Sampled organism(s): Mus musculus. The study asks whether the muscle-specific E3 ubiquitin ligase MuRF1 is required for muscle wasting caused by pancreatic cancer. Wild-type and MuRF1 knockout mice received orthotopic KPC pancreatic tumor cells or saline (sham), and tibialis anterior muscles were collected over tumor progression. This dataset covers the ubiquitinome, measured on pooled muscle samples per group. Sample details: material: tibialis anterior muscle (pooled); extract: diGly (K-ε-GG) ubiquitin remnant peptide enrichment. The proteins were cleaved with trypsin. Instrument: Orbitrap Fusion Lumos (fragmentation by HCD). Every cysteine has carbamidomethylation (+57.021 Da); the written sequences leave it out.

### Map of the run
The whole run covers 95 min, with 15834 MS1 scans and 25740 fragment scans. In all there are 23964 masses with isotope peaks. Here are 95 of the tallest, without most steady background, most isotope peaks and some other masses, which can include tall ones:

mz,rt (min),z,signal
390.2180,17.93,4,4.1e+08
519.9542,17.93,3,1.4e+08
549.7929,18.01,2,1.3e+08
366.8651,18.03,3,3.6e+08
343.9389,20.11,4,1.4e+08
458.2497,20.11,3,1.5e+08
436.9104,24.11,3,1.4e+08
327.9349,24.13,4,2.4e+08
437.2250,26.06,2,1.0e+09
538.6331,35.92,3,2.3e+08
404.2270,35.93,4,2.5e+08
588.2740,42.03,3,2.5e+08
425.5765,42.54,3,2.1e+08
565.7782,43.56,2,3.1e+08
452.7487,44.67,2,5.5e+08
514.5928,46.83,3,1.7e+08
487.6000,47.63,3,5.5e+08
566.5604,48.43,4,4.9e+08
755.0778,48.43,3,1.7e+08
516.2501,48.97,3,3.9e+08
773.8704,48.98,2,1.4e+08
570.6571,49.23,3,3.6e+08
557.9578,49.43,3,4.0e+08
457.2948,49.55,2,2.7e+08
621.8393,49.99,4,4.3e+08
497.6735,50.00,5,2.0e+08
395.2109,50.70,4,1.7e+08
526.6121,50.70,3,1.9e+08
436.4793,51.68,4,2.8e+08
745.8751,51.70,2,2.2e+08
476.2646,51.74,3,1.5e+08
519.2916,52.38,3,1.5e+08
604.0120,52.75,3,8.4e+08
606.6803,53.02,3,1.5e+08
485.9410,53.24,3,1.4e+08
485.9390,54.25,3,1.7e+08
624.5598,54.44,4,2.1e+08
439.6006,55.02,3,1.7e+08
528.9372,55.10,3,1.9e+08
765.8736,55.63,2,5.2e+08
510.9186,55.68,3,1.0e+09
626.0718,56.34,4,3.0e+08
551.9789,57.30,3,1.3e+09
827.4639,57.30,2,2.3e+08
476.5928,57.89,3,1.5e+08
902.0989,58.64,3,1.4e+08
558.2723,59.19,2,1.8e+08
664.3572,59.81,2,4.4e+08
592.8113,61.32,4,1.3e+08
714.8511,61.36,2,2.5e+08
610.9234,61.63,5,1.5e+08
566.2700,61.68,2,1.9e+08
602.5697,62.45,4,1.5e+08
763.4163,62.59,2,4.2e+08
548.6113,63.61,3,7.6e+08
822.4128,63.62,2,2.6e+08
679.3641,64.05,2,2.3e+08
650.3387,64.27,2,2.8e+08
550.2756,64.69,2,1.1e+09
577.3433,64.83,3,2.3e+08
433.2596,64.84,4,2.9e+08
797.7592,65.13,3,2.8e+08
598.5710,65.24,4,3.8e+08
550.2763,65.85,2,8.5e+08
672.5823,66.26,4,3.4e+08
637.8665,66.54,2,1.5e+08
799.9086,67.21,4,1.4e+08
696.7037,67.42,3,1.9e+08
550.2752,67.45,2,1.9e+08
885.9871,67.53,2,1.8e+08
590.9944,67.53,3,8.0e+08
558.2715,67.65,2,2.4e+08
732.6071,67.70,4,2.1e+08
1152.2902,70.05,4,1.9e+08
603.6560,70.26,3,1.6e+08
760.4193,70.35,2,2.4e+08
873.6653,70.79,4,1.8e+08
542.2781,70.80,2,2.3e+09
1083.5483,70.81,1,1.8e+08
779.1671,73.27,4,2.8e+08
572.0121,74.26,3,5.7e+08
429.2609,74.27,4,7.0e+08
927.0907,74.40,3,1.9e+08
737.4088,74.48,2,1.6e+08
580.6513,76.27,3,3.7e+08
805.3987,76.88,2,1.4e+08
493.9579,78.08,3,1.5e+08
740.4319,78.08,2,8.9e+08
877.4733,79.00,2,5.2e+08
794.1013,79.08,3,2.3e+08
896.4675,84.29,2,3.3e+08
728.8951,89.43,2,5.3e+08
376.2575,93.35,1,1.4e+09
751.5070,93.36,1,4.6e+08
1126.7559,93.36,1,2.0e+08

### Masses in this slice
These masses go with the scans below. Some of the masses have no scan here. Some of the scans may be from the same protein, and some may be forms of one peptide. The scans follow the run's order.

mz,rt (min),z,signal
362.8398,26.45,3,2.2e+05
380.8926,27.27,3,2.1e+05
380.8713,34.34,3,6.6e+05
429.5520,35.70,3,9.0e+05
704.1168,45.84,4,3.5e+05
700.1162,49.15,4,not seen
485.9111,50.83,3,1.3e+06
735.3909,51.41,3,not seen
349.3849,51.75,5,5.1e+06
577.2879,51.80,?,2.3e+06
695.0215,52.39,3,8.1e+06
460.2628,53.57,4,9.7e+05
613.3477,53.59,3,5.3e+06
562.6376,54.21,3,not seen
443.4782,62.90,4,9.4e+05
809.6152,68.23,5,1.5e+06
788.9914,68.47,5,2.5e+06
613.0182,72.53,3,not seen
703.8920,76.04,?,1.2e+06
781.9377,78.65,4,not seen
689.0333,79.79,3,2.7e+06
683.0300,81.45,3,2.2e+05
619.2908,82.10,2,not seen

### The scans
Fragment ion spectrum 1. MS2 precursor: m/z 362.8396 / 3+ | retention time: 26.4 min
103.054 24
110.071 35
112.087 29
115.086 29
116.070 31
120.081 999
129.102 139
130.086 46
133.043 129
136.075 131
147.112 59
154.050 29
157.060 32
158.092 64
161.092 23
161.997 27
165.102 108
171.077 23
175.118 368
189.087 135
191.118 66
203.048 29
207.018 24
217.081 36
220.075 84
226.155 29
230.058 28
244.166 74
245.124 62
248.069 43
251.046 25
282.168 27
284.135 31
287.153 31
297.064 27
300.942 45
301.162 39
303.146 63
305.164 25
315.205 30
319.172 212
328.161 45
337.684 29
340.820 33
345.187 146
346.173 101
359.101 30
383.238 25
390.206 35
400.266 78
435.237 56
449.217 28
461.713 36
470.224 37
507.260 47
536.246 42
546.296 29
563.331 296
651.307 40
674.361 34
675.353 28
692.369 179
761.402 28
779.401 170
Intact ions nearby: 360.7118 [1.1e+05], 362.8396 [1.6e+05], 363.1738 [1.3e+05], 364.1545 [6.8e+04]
Top hit: FCSEYRPK - 0.99
Labelled peaks:
y1 147.112
y2 244.166
y3 400.266
y4 563.331
y4(2+) 282.168
y5 692.369
y6 779.401
y6(2+) 390.206
y7(2+) 470.224
y1-18 129.102
y1-17 130.086
y2-18 226.155
y3-17 383.238
y5-18 674.361
y5-17 675.353
y5-18(2+) 337.684
y6-18 761.402
y7-17(2+) 461.713
internal-SE-28 189.087
internal-SE 217.081
internal-CS-28 220.075
internal-CS-18 230.058
internal-CS 248.069
internal-EYR 449.217
internal-SEYR 536.246
imm. R-17 112.087
imm. F 120.081
imm. C(cam) 133.043
imm. Y 136.075

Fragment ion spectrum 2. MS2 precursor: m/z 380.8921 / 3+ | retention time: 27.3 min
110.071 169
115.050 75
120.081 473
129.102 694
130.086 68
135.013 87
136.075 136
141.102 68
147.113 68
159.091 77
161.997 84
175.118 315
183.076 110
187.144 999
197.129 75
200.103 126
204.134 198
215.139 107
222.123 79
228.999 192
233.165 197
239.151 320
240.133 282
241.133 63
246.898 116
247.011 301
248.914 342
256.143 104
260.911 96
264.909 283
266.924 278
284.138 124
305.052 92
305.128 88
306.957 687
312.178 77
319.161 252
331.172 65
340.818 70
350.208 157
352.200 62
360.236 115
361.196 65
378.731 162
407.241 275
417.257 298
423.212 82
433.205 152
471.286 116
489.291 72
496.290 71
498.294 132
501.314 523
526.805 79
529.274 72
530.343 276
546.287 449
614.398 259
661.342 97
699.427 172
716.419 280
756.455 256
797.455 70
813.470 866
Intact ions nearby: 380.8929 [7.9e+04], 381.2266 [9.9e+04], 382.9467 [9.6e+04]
Top hit: AQKPWLK(gg)R - 0.99
Labelled peaks:
y1 175.118
y2 417.257
y3 530.343
y4 716.419
y5 813.470
y5(2+) 407.241
y6(2+) 471.286
b2 200.103
y7-17(2+) 526.805
b2-17 183.076
imm. W 159.091

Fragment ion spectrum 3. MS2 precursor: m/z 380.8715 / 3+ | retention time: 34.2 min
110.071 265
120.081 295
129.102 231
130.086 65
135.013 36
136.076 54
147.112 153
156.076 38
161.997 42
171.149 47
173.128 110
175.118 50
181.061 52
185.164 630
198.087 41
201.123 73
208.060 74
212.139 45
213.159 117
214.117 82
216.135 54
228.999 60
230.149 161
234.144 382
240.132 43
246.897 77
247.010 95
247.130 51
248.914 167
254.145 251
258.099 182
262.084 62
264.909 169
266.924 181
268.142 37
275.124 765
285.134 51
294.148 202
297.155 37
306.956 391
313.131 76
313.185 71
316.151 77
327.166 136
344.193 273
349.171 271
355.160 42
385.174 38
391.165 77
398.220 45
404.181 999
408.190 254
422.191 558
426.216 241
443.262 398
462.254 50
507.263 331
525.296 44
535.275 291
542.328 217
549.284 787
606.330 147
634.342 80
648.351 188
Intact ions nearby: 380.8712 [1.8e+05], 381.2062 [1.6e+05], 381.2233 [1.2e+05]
Top hit: HHFLVVNM(ox)K - 0.99
Labelled peaks:
y1 147.112
y2 294.148
y3 408.190
y4 507.263
y5 606.330
b2 275.124
b3 422.191
b4 535.275
b4(2+) 268.142
b5 634.342
y1-18 129.102
y1-17 130.086
y2-64 230.149
y3-64 344.193
y3-17 391.165
y4-64 443.262
y5-64 542.328
b3-18 404.181
a2 247.130
internal-VVN 313.185
internal-HFL 398.220
imm. H 110.071
imm. F 120.081

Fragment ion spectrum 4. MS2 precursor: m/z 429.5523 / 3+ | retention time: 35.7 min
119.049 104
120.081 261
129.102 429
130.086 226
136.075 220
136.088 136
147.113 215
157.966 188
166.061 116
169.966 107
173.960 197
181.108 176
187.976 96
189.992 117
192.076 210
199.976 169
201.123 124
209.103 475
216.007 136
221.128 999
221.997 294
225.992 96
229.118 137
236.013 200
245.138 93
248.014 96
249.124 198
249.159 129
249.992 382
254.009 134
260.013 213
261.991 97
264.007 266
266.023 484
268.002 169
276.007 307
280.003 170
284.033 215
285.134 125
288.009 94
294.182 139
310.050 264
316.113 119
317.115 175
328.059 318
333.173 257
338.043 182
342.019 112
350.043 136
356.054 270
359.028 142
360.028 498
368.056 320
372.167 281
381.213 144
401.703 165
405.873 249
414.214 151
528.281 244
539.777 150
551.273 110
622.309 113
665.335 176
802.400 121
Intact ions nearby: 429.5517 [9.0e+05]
Top hit: AHYLHHFSFK - 0.99
Labelled peaks:
y1 147.113
y2 294.182
y3 381.213
y4 528.281
y5 665.335
y5(2+) 333.173
y6 802.400
y6(2+) 401.703
y8(2+) 539.777
y9(3+) 405.873
b2 209.103
b3 372.167
b5 622.309
y1-18 129.102
y1-17 130.086
a2 181.108
internal-HYL 414.214
internal-HYLH 551.273
imm. F 120.081
imm. Y 136.075

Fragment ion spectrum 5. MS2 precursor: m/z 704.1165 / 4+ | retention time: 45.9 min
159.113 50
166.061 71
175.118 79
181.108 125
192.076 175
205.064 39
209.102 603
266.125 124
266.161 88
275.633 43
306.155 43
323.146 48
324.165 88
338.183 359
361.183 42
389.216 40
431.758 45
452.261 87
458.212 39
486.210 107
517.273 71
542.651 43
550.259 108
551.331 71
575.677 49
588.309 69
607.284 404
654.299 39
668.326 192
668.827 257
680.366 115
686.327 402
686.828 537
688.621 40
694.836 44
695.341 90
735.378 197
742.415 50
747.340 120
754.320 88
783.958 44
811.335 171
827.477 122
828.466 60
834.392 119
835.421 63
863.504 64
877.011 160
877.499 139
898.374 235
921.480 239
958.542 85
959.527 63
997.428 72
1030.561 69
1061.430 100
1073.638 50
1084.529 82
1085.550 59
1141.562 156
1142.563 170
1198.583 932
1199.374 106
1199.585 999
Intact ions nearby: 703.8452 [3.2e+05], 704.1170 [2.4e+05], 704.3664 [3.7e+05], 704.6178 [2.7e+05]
Top hit: SVHKVEPITK(gg)HIGLVYSGM(ox)GPDYR - 0.99
Labelled peaks:
y1 175.118
y2 338.183
y4 550.259
y4(2+) 275.633
y5 607.284
y6 754.320
y7 811.335
y8 898.374
y9 1061.430
b3 324.165
b4 452.261
b5 551.331
b6 680.366
b7(2+) 389.216
b12(2+) 742.415
b14(2+) 827.477
b15(2+) 877.011
b16(2+) 958.542
b18(2+) 1030.561
y7-64 747.340
y9-64 997.428
b3-18 306.155
a2 159.113

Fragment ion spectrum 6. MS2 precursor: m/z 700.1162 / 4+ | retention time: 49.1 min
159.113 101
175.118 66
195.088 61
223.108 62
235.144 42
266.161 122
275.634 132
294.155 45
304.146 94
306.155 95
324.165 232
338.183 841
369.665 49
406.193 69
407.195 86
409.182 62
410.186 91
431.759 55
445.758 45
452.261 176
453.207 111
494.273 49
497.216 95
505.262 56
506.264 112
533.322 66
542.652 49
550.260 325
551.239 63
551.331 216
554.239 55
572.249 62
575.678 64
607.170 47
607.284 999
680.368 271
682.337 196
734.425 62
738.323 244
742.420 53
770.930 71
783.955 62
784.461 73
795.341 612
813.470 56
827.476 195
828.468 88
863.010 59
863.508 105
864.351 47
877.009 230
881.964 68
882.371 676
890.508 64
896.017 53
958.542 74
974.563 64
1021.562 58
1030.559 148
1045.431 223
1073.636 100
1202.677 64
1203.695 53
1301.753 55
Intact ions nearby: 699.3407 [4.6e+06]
Against scan 5, the neutral mass is about 16.00 Da lighter. The peaks in common include scan 5's b15(2+), b16(2+), b18(2+), y1, y2, y4, y4(2+) and y5. Shifted by that mass: scan 5's y6 to 738.323, y7 to 795.341, y8 to 882.371, y9 to 1045.431.
Top hit: SVHKVEPITK(gg)HIGLVYSGMGPDYR - 0.99
Labelled peaks:
y1 175.118
y2 338.183
y3 453.207
y4 550.260
y4(2+) 275.634
y5 607.284
y5(2+) 304.146
y6 738.323
y6(2+) 369.665
y7 795.341
y8 882.371
y9 1045.431
b3 324.165
b4 452.261
b5 551.331
b6 680.368
b8 890.508
b8(2+) 445.758
b12(2+) 742.420
b13(2+) 770.930
b14(2+) 827.476
b15(2+) 877.009
b16(2+) 958.542
b18(2+) 1030.559
b3-18 306.155
b5-18 533.322
b18-18(2+) 1021.562
a2 159.113
internal-HK 266.161
internal-HKVE 494.273

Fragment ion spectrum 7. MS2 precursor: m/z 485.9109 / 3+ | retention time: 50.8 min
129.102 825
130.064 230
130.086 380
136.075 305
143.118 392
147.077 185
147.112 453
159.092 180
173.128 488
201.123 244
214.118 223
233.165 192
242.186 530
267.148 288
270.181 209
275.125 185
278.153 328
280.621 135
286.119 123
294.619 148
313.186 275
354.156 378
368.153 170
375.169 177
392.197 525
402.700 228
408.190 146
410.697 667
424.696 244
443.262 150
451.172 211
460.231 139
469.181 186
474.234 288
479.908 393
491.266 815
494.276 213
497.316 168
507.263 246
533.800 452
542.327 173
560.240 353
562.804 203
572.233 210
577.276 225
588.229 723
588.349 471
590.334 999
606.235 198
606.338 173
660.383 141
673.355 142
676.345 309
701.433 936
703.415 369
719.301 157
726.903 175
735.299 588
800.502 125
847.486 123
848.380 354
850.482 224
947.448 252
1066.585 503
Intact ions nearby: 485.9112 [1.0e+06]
Top hit: EW(ox)HHFLVVNMK - 0.70
Labelled peaks:
y1 147.112
y2 278.153
y3 392.197
y4 491.266
y5 590.334
y6 703.415
y7 850.482
y8(2+) 494.276
y9(2+) 562.804
b3 469.181
b4 606.235
y1-18 129.102
y1-17 130.086
y3-17 375.169
y4-17 474.234
b3-18 451.172
b4-18 588.229
b4-18(2+) 294.619
b5-18 735.299
b5-18(2+) 368.153
b6-18 848.380
b6-18(2+) 424.696
b7-18 947.448
precursor-18(3+) 479.908
internal-VN 214.118
internal-HH 275.125
internal-VVN 313.186
imm. W 159.092

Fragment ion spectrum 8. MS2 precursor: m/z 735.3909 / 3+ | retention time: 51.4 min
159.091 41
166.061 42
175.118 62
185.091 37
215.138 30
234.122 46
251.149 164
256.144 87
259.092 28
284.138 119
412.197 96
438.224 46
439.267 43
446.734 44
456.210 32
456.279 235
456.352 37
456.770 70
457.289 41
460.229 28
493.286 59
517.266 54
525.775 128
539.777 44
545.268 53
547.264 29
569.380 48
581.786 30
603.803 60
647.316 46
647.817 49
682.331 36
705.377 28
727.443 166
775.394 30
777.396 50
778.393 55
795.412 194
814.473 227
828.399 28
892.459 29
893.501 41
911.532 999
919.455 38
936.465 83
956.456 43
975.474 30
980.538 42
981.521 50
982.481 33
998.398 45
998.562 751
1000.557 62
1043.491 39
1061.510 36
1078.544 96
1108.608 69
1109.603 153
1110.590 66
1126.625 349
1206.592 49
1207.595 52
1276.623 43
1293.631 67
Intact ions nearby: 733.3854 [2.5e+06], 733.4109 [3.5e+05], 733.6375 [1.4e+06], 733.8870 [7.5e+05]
Top hit: IHK(gg)TSNPWQSPSGTLPALR - 0.99
Labelled peaks:
y1 175.118
y5 569.380
y7 727.443
y8 814.473
y9 911.532
y10 998.562
y11 1126.625
y13(2+) 705.377
b2 251.149
b3 493.286
b6 795.412
b7 892.459
b7(2+) 446.734
b8 1078.544
b8(2+) 539.777
b9 1206.592
b9(2+) 603.803
b10 1293.631
b10(2+) 647.316
y4-17 439.267
y10-18 980.538
y10-17 981.521
y11-18 1108.608
y11-17 1109.603
b6-18 777.396
b6-17 778.393
b7-17(2+) 438.224
b8-17 1061.510
b10-17 1276.623
internal-SP 185.091
internal-TL 215.138
internal-PW-28 256.144
internal-PW 284.138
internal-PWQ 412.197
internal-K(gg)TSN 545.268
imm. W 159.091
b10(2+) iso1 647.817
b9 iso1 1207.595

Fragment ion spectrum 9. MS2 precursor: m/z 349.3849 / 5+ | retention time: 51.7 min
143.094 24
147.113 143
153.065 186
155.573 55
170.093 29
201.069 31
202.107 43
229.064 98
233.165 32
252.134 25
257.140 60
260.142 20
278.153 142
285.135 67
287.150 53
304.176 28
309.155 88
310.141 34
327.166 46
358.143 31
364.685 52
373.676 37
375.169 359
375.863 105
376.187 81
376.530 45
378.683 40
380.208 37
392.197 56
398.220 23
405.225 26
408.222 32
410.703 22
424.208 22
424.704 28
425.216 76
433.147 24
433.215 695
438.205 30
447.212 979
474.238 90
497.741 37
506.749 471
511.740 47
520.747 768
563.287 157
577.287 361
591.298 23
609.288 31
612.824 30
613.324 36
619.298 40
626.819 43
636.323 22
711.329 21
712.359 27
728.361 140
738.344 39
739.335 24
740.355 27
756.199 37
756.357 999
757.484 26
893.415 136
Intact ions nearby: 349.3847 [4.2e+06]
Top hit: FREWHHFLVVNMK - 0.99
Labelled peaks:
y1 147.113
y2 278.153
y3 392.197
b2 304.176
b3 433.215
b4 619.298
b5 756.357
b5(2+) 378.683
b6 893.415
b6(2+) 447.212
b7(2+) 520.747
b8(2+) 577.287
b9(2+) 626.819
y2-18 260.142
y3-17 375.169
y4-17 474.238
b2-17 287.150
b5-18 738.344
b5-17 739.335
b6-18(2+) 438.205
b7-18(2+) 511.740
a3 405.225
a5 728.361
internal-HF-28 257.140
internal-HF 285.135
internal-HFL 398.220
internal-REWH 609.288

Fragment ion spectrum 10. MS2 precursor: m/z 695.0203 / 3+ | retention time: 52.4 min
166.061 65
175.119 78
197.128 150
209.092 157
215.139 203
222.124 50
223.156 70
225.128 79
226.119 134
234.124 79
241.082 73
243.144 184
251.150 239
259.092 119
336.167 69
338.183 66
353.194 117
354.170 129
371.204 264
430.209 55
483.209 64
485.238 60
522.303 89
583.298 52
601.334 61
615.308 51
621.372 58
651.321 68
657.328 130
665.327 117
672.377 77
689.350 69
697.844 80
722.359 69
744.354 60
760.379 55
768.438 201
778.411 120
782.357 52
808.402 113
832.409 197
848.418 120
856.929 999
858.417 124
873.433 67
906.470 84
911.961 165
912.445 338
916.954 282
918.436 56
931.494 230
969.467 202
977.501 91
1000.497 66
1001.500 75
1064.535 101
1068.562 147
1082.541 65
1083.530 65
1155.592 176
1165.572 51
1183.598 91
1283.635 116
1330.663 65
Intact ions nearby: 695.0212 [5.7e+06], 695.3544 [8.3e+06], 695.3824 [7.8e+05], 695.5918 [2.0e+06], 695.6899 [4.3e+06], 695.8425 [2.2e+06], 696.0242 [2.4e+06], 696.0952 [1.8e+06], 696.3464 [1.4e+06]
Top hit: LHSSSLQFTLHCALQANR - 0.99
Labelled peaks:
y1 175.119
y5 601.334
y6 672.377
y7 832.409
y8 969.467
y8(2+) 485.238
y9 1082.541
y10 1183.598
y11 1330.663
y15(2+) 873.433
y16(2+) 916.954
b2 251.150
b3 338.183
b9 1001.500
y10-18(2+) 583.298
y11-17(2+) 657.328
a2 223.156
precursor-17(3+) 689.350
Probable second peptide in the scan: NKQPGFQQSHYFVALYR/3 at m/z 695.02, with b2 243.144, b3 371.204, y4 522.303, y5 621.372, y6 768.438, y8 1068.562, y9 1155.592

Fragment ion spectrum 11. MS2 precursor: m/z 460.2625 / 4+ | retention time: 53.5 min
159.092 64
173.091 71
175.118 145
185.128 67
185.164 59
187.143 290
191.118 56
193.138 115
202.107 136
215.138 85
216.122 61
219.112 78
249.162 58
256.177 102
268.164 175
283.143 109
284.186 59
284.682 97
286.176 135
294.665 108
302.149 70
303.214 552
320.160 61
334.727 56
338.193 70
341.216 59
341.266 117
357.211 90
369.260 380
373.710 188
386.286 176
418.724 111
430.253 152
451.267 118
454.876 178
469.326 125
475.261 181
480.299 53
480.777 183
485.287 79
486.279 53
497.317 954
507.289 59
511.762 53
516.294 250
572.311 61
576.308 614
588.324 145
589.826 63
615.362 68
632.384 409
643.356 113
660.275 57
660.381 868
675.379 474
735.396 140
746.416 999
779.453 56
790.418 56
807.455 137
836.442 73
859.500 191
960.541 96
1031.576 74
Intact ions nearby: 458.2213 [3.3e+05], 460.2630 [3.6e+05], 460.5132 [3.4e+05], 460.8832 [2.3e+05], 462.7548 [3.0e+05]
Top hit: RVIQYFATIAATGDLAK - 0.90
Labelled peaks:
y7 675.379
y7(2+) 338.193
y8 746.416
y8(2+) 373.710
y9 859.500
y9(2+) 430.253
y10 960.541
y10(2+) 480.777
y11 1031.576
y11(2+) 516.294
y12(2+) 589.826
y14(2+) 735.396
b2 256.177
b3 369.260
b4 497.317
b4(2+) 249.162
b5 660.381
b6 807.455
y11-18(2+) 507.289
b4-17 480.299
b5-17 643.356
b6-17 790.418
a3 341.266
a4 469.326
internal-AT 173.091
internal-IA 185.128
internal-FA-28 191.118
internal-FA 219.112
internal-ATI 286.176
internal-FAT-18 302.149
internal-FAT 320.160

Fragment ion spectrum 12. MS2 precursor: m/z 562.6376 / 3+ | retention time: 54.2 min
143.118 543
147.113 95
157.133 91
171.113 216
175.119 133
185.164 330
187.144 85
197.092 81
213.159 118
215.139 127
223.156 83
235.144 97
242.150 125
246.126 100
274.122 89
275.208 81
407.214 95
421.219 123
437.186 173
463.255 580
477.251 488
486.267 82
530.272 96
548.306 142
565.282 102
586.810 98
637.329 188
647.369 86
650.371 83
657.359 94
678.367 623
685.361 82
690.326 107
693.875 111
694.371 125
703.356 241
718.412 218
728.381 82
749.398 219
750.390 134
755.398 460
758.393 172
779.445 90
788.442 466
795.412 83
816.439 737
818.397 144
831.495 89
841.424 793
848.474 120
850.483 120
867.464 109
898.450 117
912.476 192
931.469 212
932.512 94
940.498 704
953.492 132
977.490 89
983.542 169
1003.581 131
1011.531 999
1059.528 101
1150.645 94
Top hit: GIELTLQIQSHM(ox)ATK - 0.90
Labelled peaks:
y1 147.113
y6 690.326
y7 818.397
y8 931.469
y9 1059.528
y9(2+) 530.272
y10(2+) 586.810
y11(2+) 637.329
y12(2+) 693.875
y13(2+) 758.393
b2 171.113
y12-17(2+) 685.361
y13-18(2+) 749.398
a2 143.118
y12(2+) iso1 694.371

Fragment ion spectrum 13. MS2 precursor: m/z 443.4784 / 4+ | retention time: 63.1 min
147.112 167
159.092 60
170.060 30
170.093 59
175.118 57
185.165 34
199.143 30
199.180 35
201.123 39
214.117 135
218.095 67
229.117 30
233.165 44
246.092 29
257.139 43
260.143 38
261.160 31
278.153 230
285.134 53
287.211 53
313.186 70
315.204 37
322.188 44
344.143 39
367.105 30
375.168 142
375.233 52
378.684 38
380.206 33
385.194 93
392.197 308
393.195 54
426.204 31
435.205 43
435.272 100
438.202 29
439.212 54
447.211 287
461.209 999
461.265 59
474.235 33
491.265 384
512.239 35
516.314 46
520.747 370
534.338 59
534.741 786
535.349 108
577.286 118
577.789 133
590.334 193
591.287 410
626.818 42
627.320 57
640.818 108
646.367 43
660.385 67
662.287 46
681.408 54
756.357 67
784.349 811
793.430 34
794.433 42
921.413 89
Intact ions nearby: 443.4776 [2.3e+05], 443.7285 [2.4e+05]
Relative to scan 9, the neutral mass is about 28.00 Da heavier. Shared peaks include that scan's y1, y2 and y3. Moved by the same mass, divided by the ion's charge: that scan's b3 to 461.209, b5 to 784.349, b6 to 921.413, b7(2+) to 534.741, b8(2+) to 591.287.
Top hit: (fo)-FREWHHFLVVNMK - 0.50
Labelled peaks:
y1 147.112
y2 278.153
y3 392.197
y4 491.265
y5 590.334
b3 461.209
b5 784.349
b6 921.413
b7(2+) 534.741
b8(2+) 591.287
b9(2+) 640.818
y2-18 260.143
y3-17 375.168
y4-17 474.235
a5 756.357
internal-VV 199.143
internal-VN 214.117
internal-NM-28 218.095
internal-FL-28 233.165
internal-NM 246.092
internal-HF-28 257.139
internal-FL 261.160
internal-HF 285.134
internal-VVN 313.186
imm. W 159.092

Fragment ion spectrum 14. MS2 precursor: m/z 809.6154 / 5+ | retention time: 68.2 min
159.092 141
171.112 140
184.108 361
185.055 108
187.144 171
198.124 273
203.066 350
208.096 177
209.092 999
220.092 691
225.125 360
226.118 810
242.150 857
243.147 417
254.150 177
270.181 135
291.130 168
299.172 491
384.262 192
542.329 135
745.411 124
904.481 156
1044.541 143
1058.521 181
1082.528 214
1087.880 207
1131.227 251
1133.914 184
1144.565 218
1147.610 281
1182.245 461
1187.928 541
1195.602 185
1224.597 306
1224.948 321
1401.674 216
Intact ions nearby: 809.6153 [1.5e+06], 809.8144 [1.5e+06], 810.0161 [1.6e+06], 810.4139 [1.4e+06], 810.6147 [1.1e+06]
Top hit: unassigned

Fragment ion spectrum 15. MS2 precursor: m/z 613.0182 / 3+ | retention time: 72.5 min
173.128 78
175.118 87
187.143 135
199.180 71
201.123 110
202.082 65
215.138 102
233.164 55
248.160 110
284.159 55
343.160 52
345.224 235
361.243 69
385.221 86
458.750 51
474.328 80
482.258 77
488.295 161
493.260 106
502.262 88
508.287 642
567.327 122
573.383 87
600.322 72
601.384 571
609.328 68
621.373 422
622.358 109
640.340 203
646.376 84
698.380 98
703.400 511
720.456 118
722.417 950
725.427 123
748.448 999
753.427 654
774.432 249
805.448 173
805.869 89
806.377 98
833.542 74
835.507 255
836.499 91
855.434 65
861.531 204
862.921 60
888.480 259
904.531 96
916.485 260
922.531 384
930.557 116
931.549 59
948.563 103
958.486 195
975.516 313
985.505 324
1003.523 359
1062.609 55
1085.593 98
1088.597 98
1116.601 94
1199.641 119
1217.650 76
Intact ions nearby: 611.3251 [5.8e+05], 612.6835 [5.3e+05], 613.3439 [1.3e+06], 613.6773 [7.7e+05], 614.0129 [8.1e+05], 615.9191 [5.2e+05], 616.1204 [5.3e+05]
Top hit: RAIFIFLSNAGGDLITK picked at isotope +1 - 0.99
Labelled peaks:
y2 248.160
y3 361.243
y4 474.328
y6 646.376
y7 703.400
y8 774.432
y9 888.480
y10 975.516
y11 1088.597
b4 488.295
b5 601.384
b6 748.448
b7 861.531
b8 948.563
b9 1062.609
b10(2+) 567.327
y10-17 958.486
y12-18 1217.650
y12-18(2+) 609.328
b8-18 930.557
b8-17 931.549
b10-17 1116.601
a5 573.383
a6 720.456
a7 833.542
internal-GGDL 343.160

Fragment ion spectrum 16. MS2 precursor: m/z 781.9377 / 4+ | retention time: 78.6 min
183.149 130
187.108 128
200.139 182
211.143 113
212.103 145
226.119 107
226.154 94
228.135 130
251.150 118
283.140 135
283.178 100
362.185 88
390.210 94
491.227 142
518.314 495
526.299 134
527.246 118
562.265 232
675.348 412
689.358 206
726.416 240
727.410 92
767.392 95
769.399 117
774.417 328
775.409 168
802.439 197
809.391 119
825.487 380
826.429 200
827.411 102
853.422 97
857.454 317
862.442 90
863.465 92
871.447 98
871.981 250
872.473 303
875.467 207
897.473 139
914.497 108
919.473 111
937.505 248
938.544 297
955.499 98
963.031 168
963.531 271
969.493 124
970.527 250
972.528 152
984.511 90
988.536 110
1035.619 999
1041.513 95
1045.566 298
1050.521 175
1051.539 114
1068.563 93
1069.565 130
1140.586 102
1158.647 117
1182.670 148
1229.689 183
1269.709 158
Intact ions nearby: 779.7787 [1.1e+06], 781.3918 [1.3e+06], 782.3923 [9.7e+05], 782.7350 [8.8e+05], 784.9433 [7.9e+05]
Top hit: (pyro)-QLHEAIVTLGLAKPSSNISFPLVTVHLEK - 0.99
Labelled peaks:
y4 526.299
y6 726.416
y7 825.487
y9 1035.619
y9(2+) 518.314
y10 1182.670
y11 1269.709
b3 362.185
b4 491.227
b5 562.265
b6 675.348
b7 774.417
b8 875.467
b9 988.536
b10 1045.566
b11 1158.647
b12 1229.689
b17(2+) 871.981
b8-18 857.454
b9-18 970.527
b17-17(2+) 863.465
b19-18(2+) 963.031
b19-17(2+) 963.531
internal-PL-28 183.149
internal-AK 200.139
internal-PL 211.143
internal-KP 226.154
internal-NI 228.135
internal-LH 251.150

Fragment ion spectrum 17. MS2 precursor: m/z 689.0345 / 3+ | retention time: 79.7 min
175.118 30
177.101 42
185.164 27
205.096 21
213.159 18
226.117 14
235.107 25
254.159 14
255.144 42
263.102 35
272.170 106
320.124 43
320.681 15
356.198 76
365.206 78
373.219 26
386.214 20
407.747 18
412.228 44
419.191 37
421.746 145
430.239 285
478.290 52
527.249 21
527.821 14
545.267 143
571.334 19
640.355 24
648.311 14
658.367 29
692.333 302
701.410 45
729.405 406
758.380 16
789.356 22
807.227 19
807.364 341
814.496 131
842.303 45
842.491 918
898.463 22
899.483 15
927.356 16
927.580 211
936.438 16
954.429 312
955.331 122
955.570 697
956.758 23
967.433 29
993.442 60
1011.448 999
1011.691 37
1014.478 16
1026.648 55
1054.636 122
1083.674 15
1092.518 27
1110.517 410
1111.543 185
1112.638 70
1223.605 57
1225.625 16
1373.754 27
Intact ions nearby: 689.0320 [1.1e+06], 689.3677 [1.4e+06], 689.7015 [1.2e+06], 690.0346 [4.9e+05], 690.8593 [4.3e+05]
Top hit: RPFGISALIVGFDFDGTPR - 0.99
Labelled peaks:
y1 175.118
y2 272.170
y3 373.219
y4 430.239
y5 545.267
y6 692.333
y7 807.364
y8 954.429
y9 1011.448
y10 1110.517
y11 1223.605
b2 254.159
b5 571.334
b6 658.367
b7 729.405
b7(2+) 365.206
b8 842.491
b8(2+) 421.746
b9 955.570
b9(2+) 478.290
b10 1054.636
b10(2+) 527.821
b13 1373.754
y2-17 255.144
y3-17 356.198
y4-18 412.228
y5-18 527.249
y7-18 789.356
y9-18 993.442
y10-18 1092.518
b6-18 640.355
b6-18(2+) 320.681
a7 701.410
a8 814.496
a9 927.580
a10 1026.648
internal-FG-28 177.101
internal-IV-28 185.164
internal-FG 205.096
internal-IV 213.159
internal-FD-28 235.107
internal-FD 263.102
internal-GFD 320.124
internal-VGFD 419.191

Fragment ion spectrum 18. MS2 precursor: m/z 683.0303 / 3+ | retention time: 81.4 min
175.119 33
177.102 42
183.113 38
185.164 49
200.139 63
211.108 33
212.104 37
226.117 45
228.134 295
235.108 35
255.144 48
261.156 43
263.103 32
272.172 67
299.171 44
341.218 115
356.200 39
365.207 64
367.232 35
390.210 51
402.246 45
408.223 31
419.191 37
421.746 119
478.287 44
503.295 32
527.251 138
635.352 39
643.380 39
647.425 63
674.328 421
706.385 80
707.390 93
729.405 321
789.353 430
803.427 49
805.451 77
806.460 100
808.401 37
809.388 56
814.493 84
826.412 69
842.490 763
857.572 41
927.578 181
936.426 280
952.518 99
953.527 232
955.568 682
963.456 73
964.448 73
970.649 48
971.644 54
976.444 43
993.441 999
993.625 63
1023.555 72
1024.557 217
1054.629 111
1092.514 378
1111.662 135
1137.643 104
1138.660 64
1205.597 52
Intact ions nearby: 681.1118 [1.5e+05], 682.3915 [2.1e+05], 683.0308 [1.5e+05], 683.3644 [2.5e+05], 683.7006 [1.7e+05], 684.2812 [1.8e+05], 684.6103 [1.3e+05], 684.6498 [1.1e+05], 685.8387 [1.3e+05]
Relative to scan 17, the neutral mass is about 18.01 Da lighter. Shared peaks include that scan's b7(2+), b8, b8(2+), b9, b9(2+), b10, y1 and y2. Shifted by that mass: scan 17's y5 to 527.251, y6 to 674.328, y7 to 789.353, y8 to 936.426, y9 to 993.441.
Top hit: RPFGISALIVGFDFD(-h2o)GTPR - 0.55; alternatively RPFGISALIVGFDFDGT(-h2o)PR - 0.35
Labelled peaks, assuming the first:
y1 175.119
y2 272.172
y5 527.251
y6 674.328
y7 789.353
y8 936.426
y9 993.441
y10 1092.514
y11 1205.597
b7 729.405
b7(2+) 365.207
b8 842.490
b8(2+) 421.746
b9 955.568
b9(2+) 478.287
b10 1054.629
b11 1111.662
y2-17 255.144
b7-18(2+) 356.200
a8 814.493
a9 927.578
internal-FD-28 235.108
internal-FD 263.103
internal-VGFD 419.191

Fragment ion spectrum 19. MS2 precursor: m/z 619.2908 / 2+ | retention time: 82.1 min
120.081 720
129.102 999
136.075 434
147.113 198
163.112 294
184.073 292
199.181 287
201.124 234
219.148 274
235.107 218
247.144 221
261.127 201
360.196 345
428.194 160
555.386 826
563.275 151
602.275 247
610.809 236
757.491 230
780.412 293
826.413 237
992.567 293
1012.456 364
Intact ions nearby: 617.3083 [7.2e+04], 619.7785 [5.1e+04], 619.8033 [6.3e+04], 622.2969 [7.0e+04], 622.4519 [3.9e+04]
Top hit: unassigned

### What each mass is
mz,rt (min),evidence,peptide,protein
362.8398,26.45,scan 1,FCSEYRPK,Hmgb1
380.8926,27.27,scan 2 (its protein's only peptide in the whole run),AQKPWLK(gg)R,Pacsin3 (rests on one peptide)
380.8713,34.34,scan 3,HHFLVVNM(ox)K,Pebp1 (or a close relative)
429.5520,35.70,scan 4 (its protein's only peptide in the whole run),AHYLHHFSFK,Art1 (rests on one peptide)
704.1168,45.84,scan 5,SVHKVEPITK(gg)HIGLVYSGM(ox)GPDYR,Psma2
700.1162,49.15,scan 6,SVHKVEPITK(gg)HIGLVYSGMGPDYR,Psma2
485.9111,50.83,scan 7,EW(ox)HHFLVVNMK (uncertain),"Pebp1 (or a close relative), if the peptide is right"
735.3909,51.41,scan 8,IHK(gg)TSNPWQSPSGTLPALR,Mtx1
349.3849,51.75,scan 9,FREWHHFLVVNMK,Pebp1
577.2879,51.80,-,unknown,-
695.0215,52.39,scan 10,LHSSSLQFTLHCALQANR,Lrpprc
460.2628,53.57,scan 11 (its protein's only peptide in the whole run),RVIQYFATIAATGDLAK,Myh3 (rests on one peptide)
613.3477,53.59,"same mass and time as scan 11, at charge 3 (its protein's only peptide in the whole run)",RVIQYFATIAATGDLAK,Myh3 (rests on one peptide)
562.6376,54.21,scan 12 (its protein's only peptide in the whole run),GIELTLQIQSHM(ox)ATK,Shmt1 (rests on one peptide)
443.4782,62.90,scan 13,(fo)-FREWHHFLVVNMK (uncertain),"Pebp1, if the peptide is right"
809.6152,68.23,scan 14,unknown,-
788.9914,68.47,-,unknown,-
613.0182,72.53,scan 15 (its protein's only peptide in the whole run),RAIFIFLSNAGGDLITK picked at isotope +1,Tor1b (rests on one peptide)
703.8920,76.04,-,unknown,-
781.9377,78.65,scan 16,(pyro)-QLHEAIVTLGLAKPSSNISFPLVTVHLEK,Lrpprc
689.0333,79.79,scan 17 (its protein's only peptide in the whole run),RPFGISALIVGFDFDGTPR,Psma7 (rests on one peptide)
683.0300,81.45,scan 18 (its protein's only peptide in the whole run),RPFGISALIVGFDFD(-h2o)GTPR (site uncertain),Psma7 (rests on one peptide)
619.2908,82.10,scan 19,unknown,-

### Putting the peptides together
- Scans 3 and 9: 2 peptides of Phosphatidylethanolamine-binding protein 1 (Pebp1, P70296). These scans cover residues 81-93 of its 187 residues. 1 of the peptides could also come from a close relative. Scans 7 and 13 may belong here too.
- Scans 10 and 16: 2 peptides of Leucine-rich PPR motif-containing protein, mitochondrial (Lrpprc, Q6PB66). These scans cover residues 401-418 and 806-834 of its 1392 residues.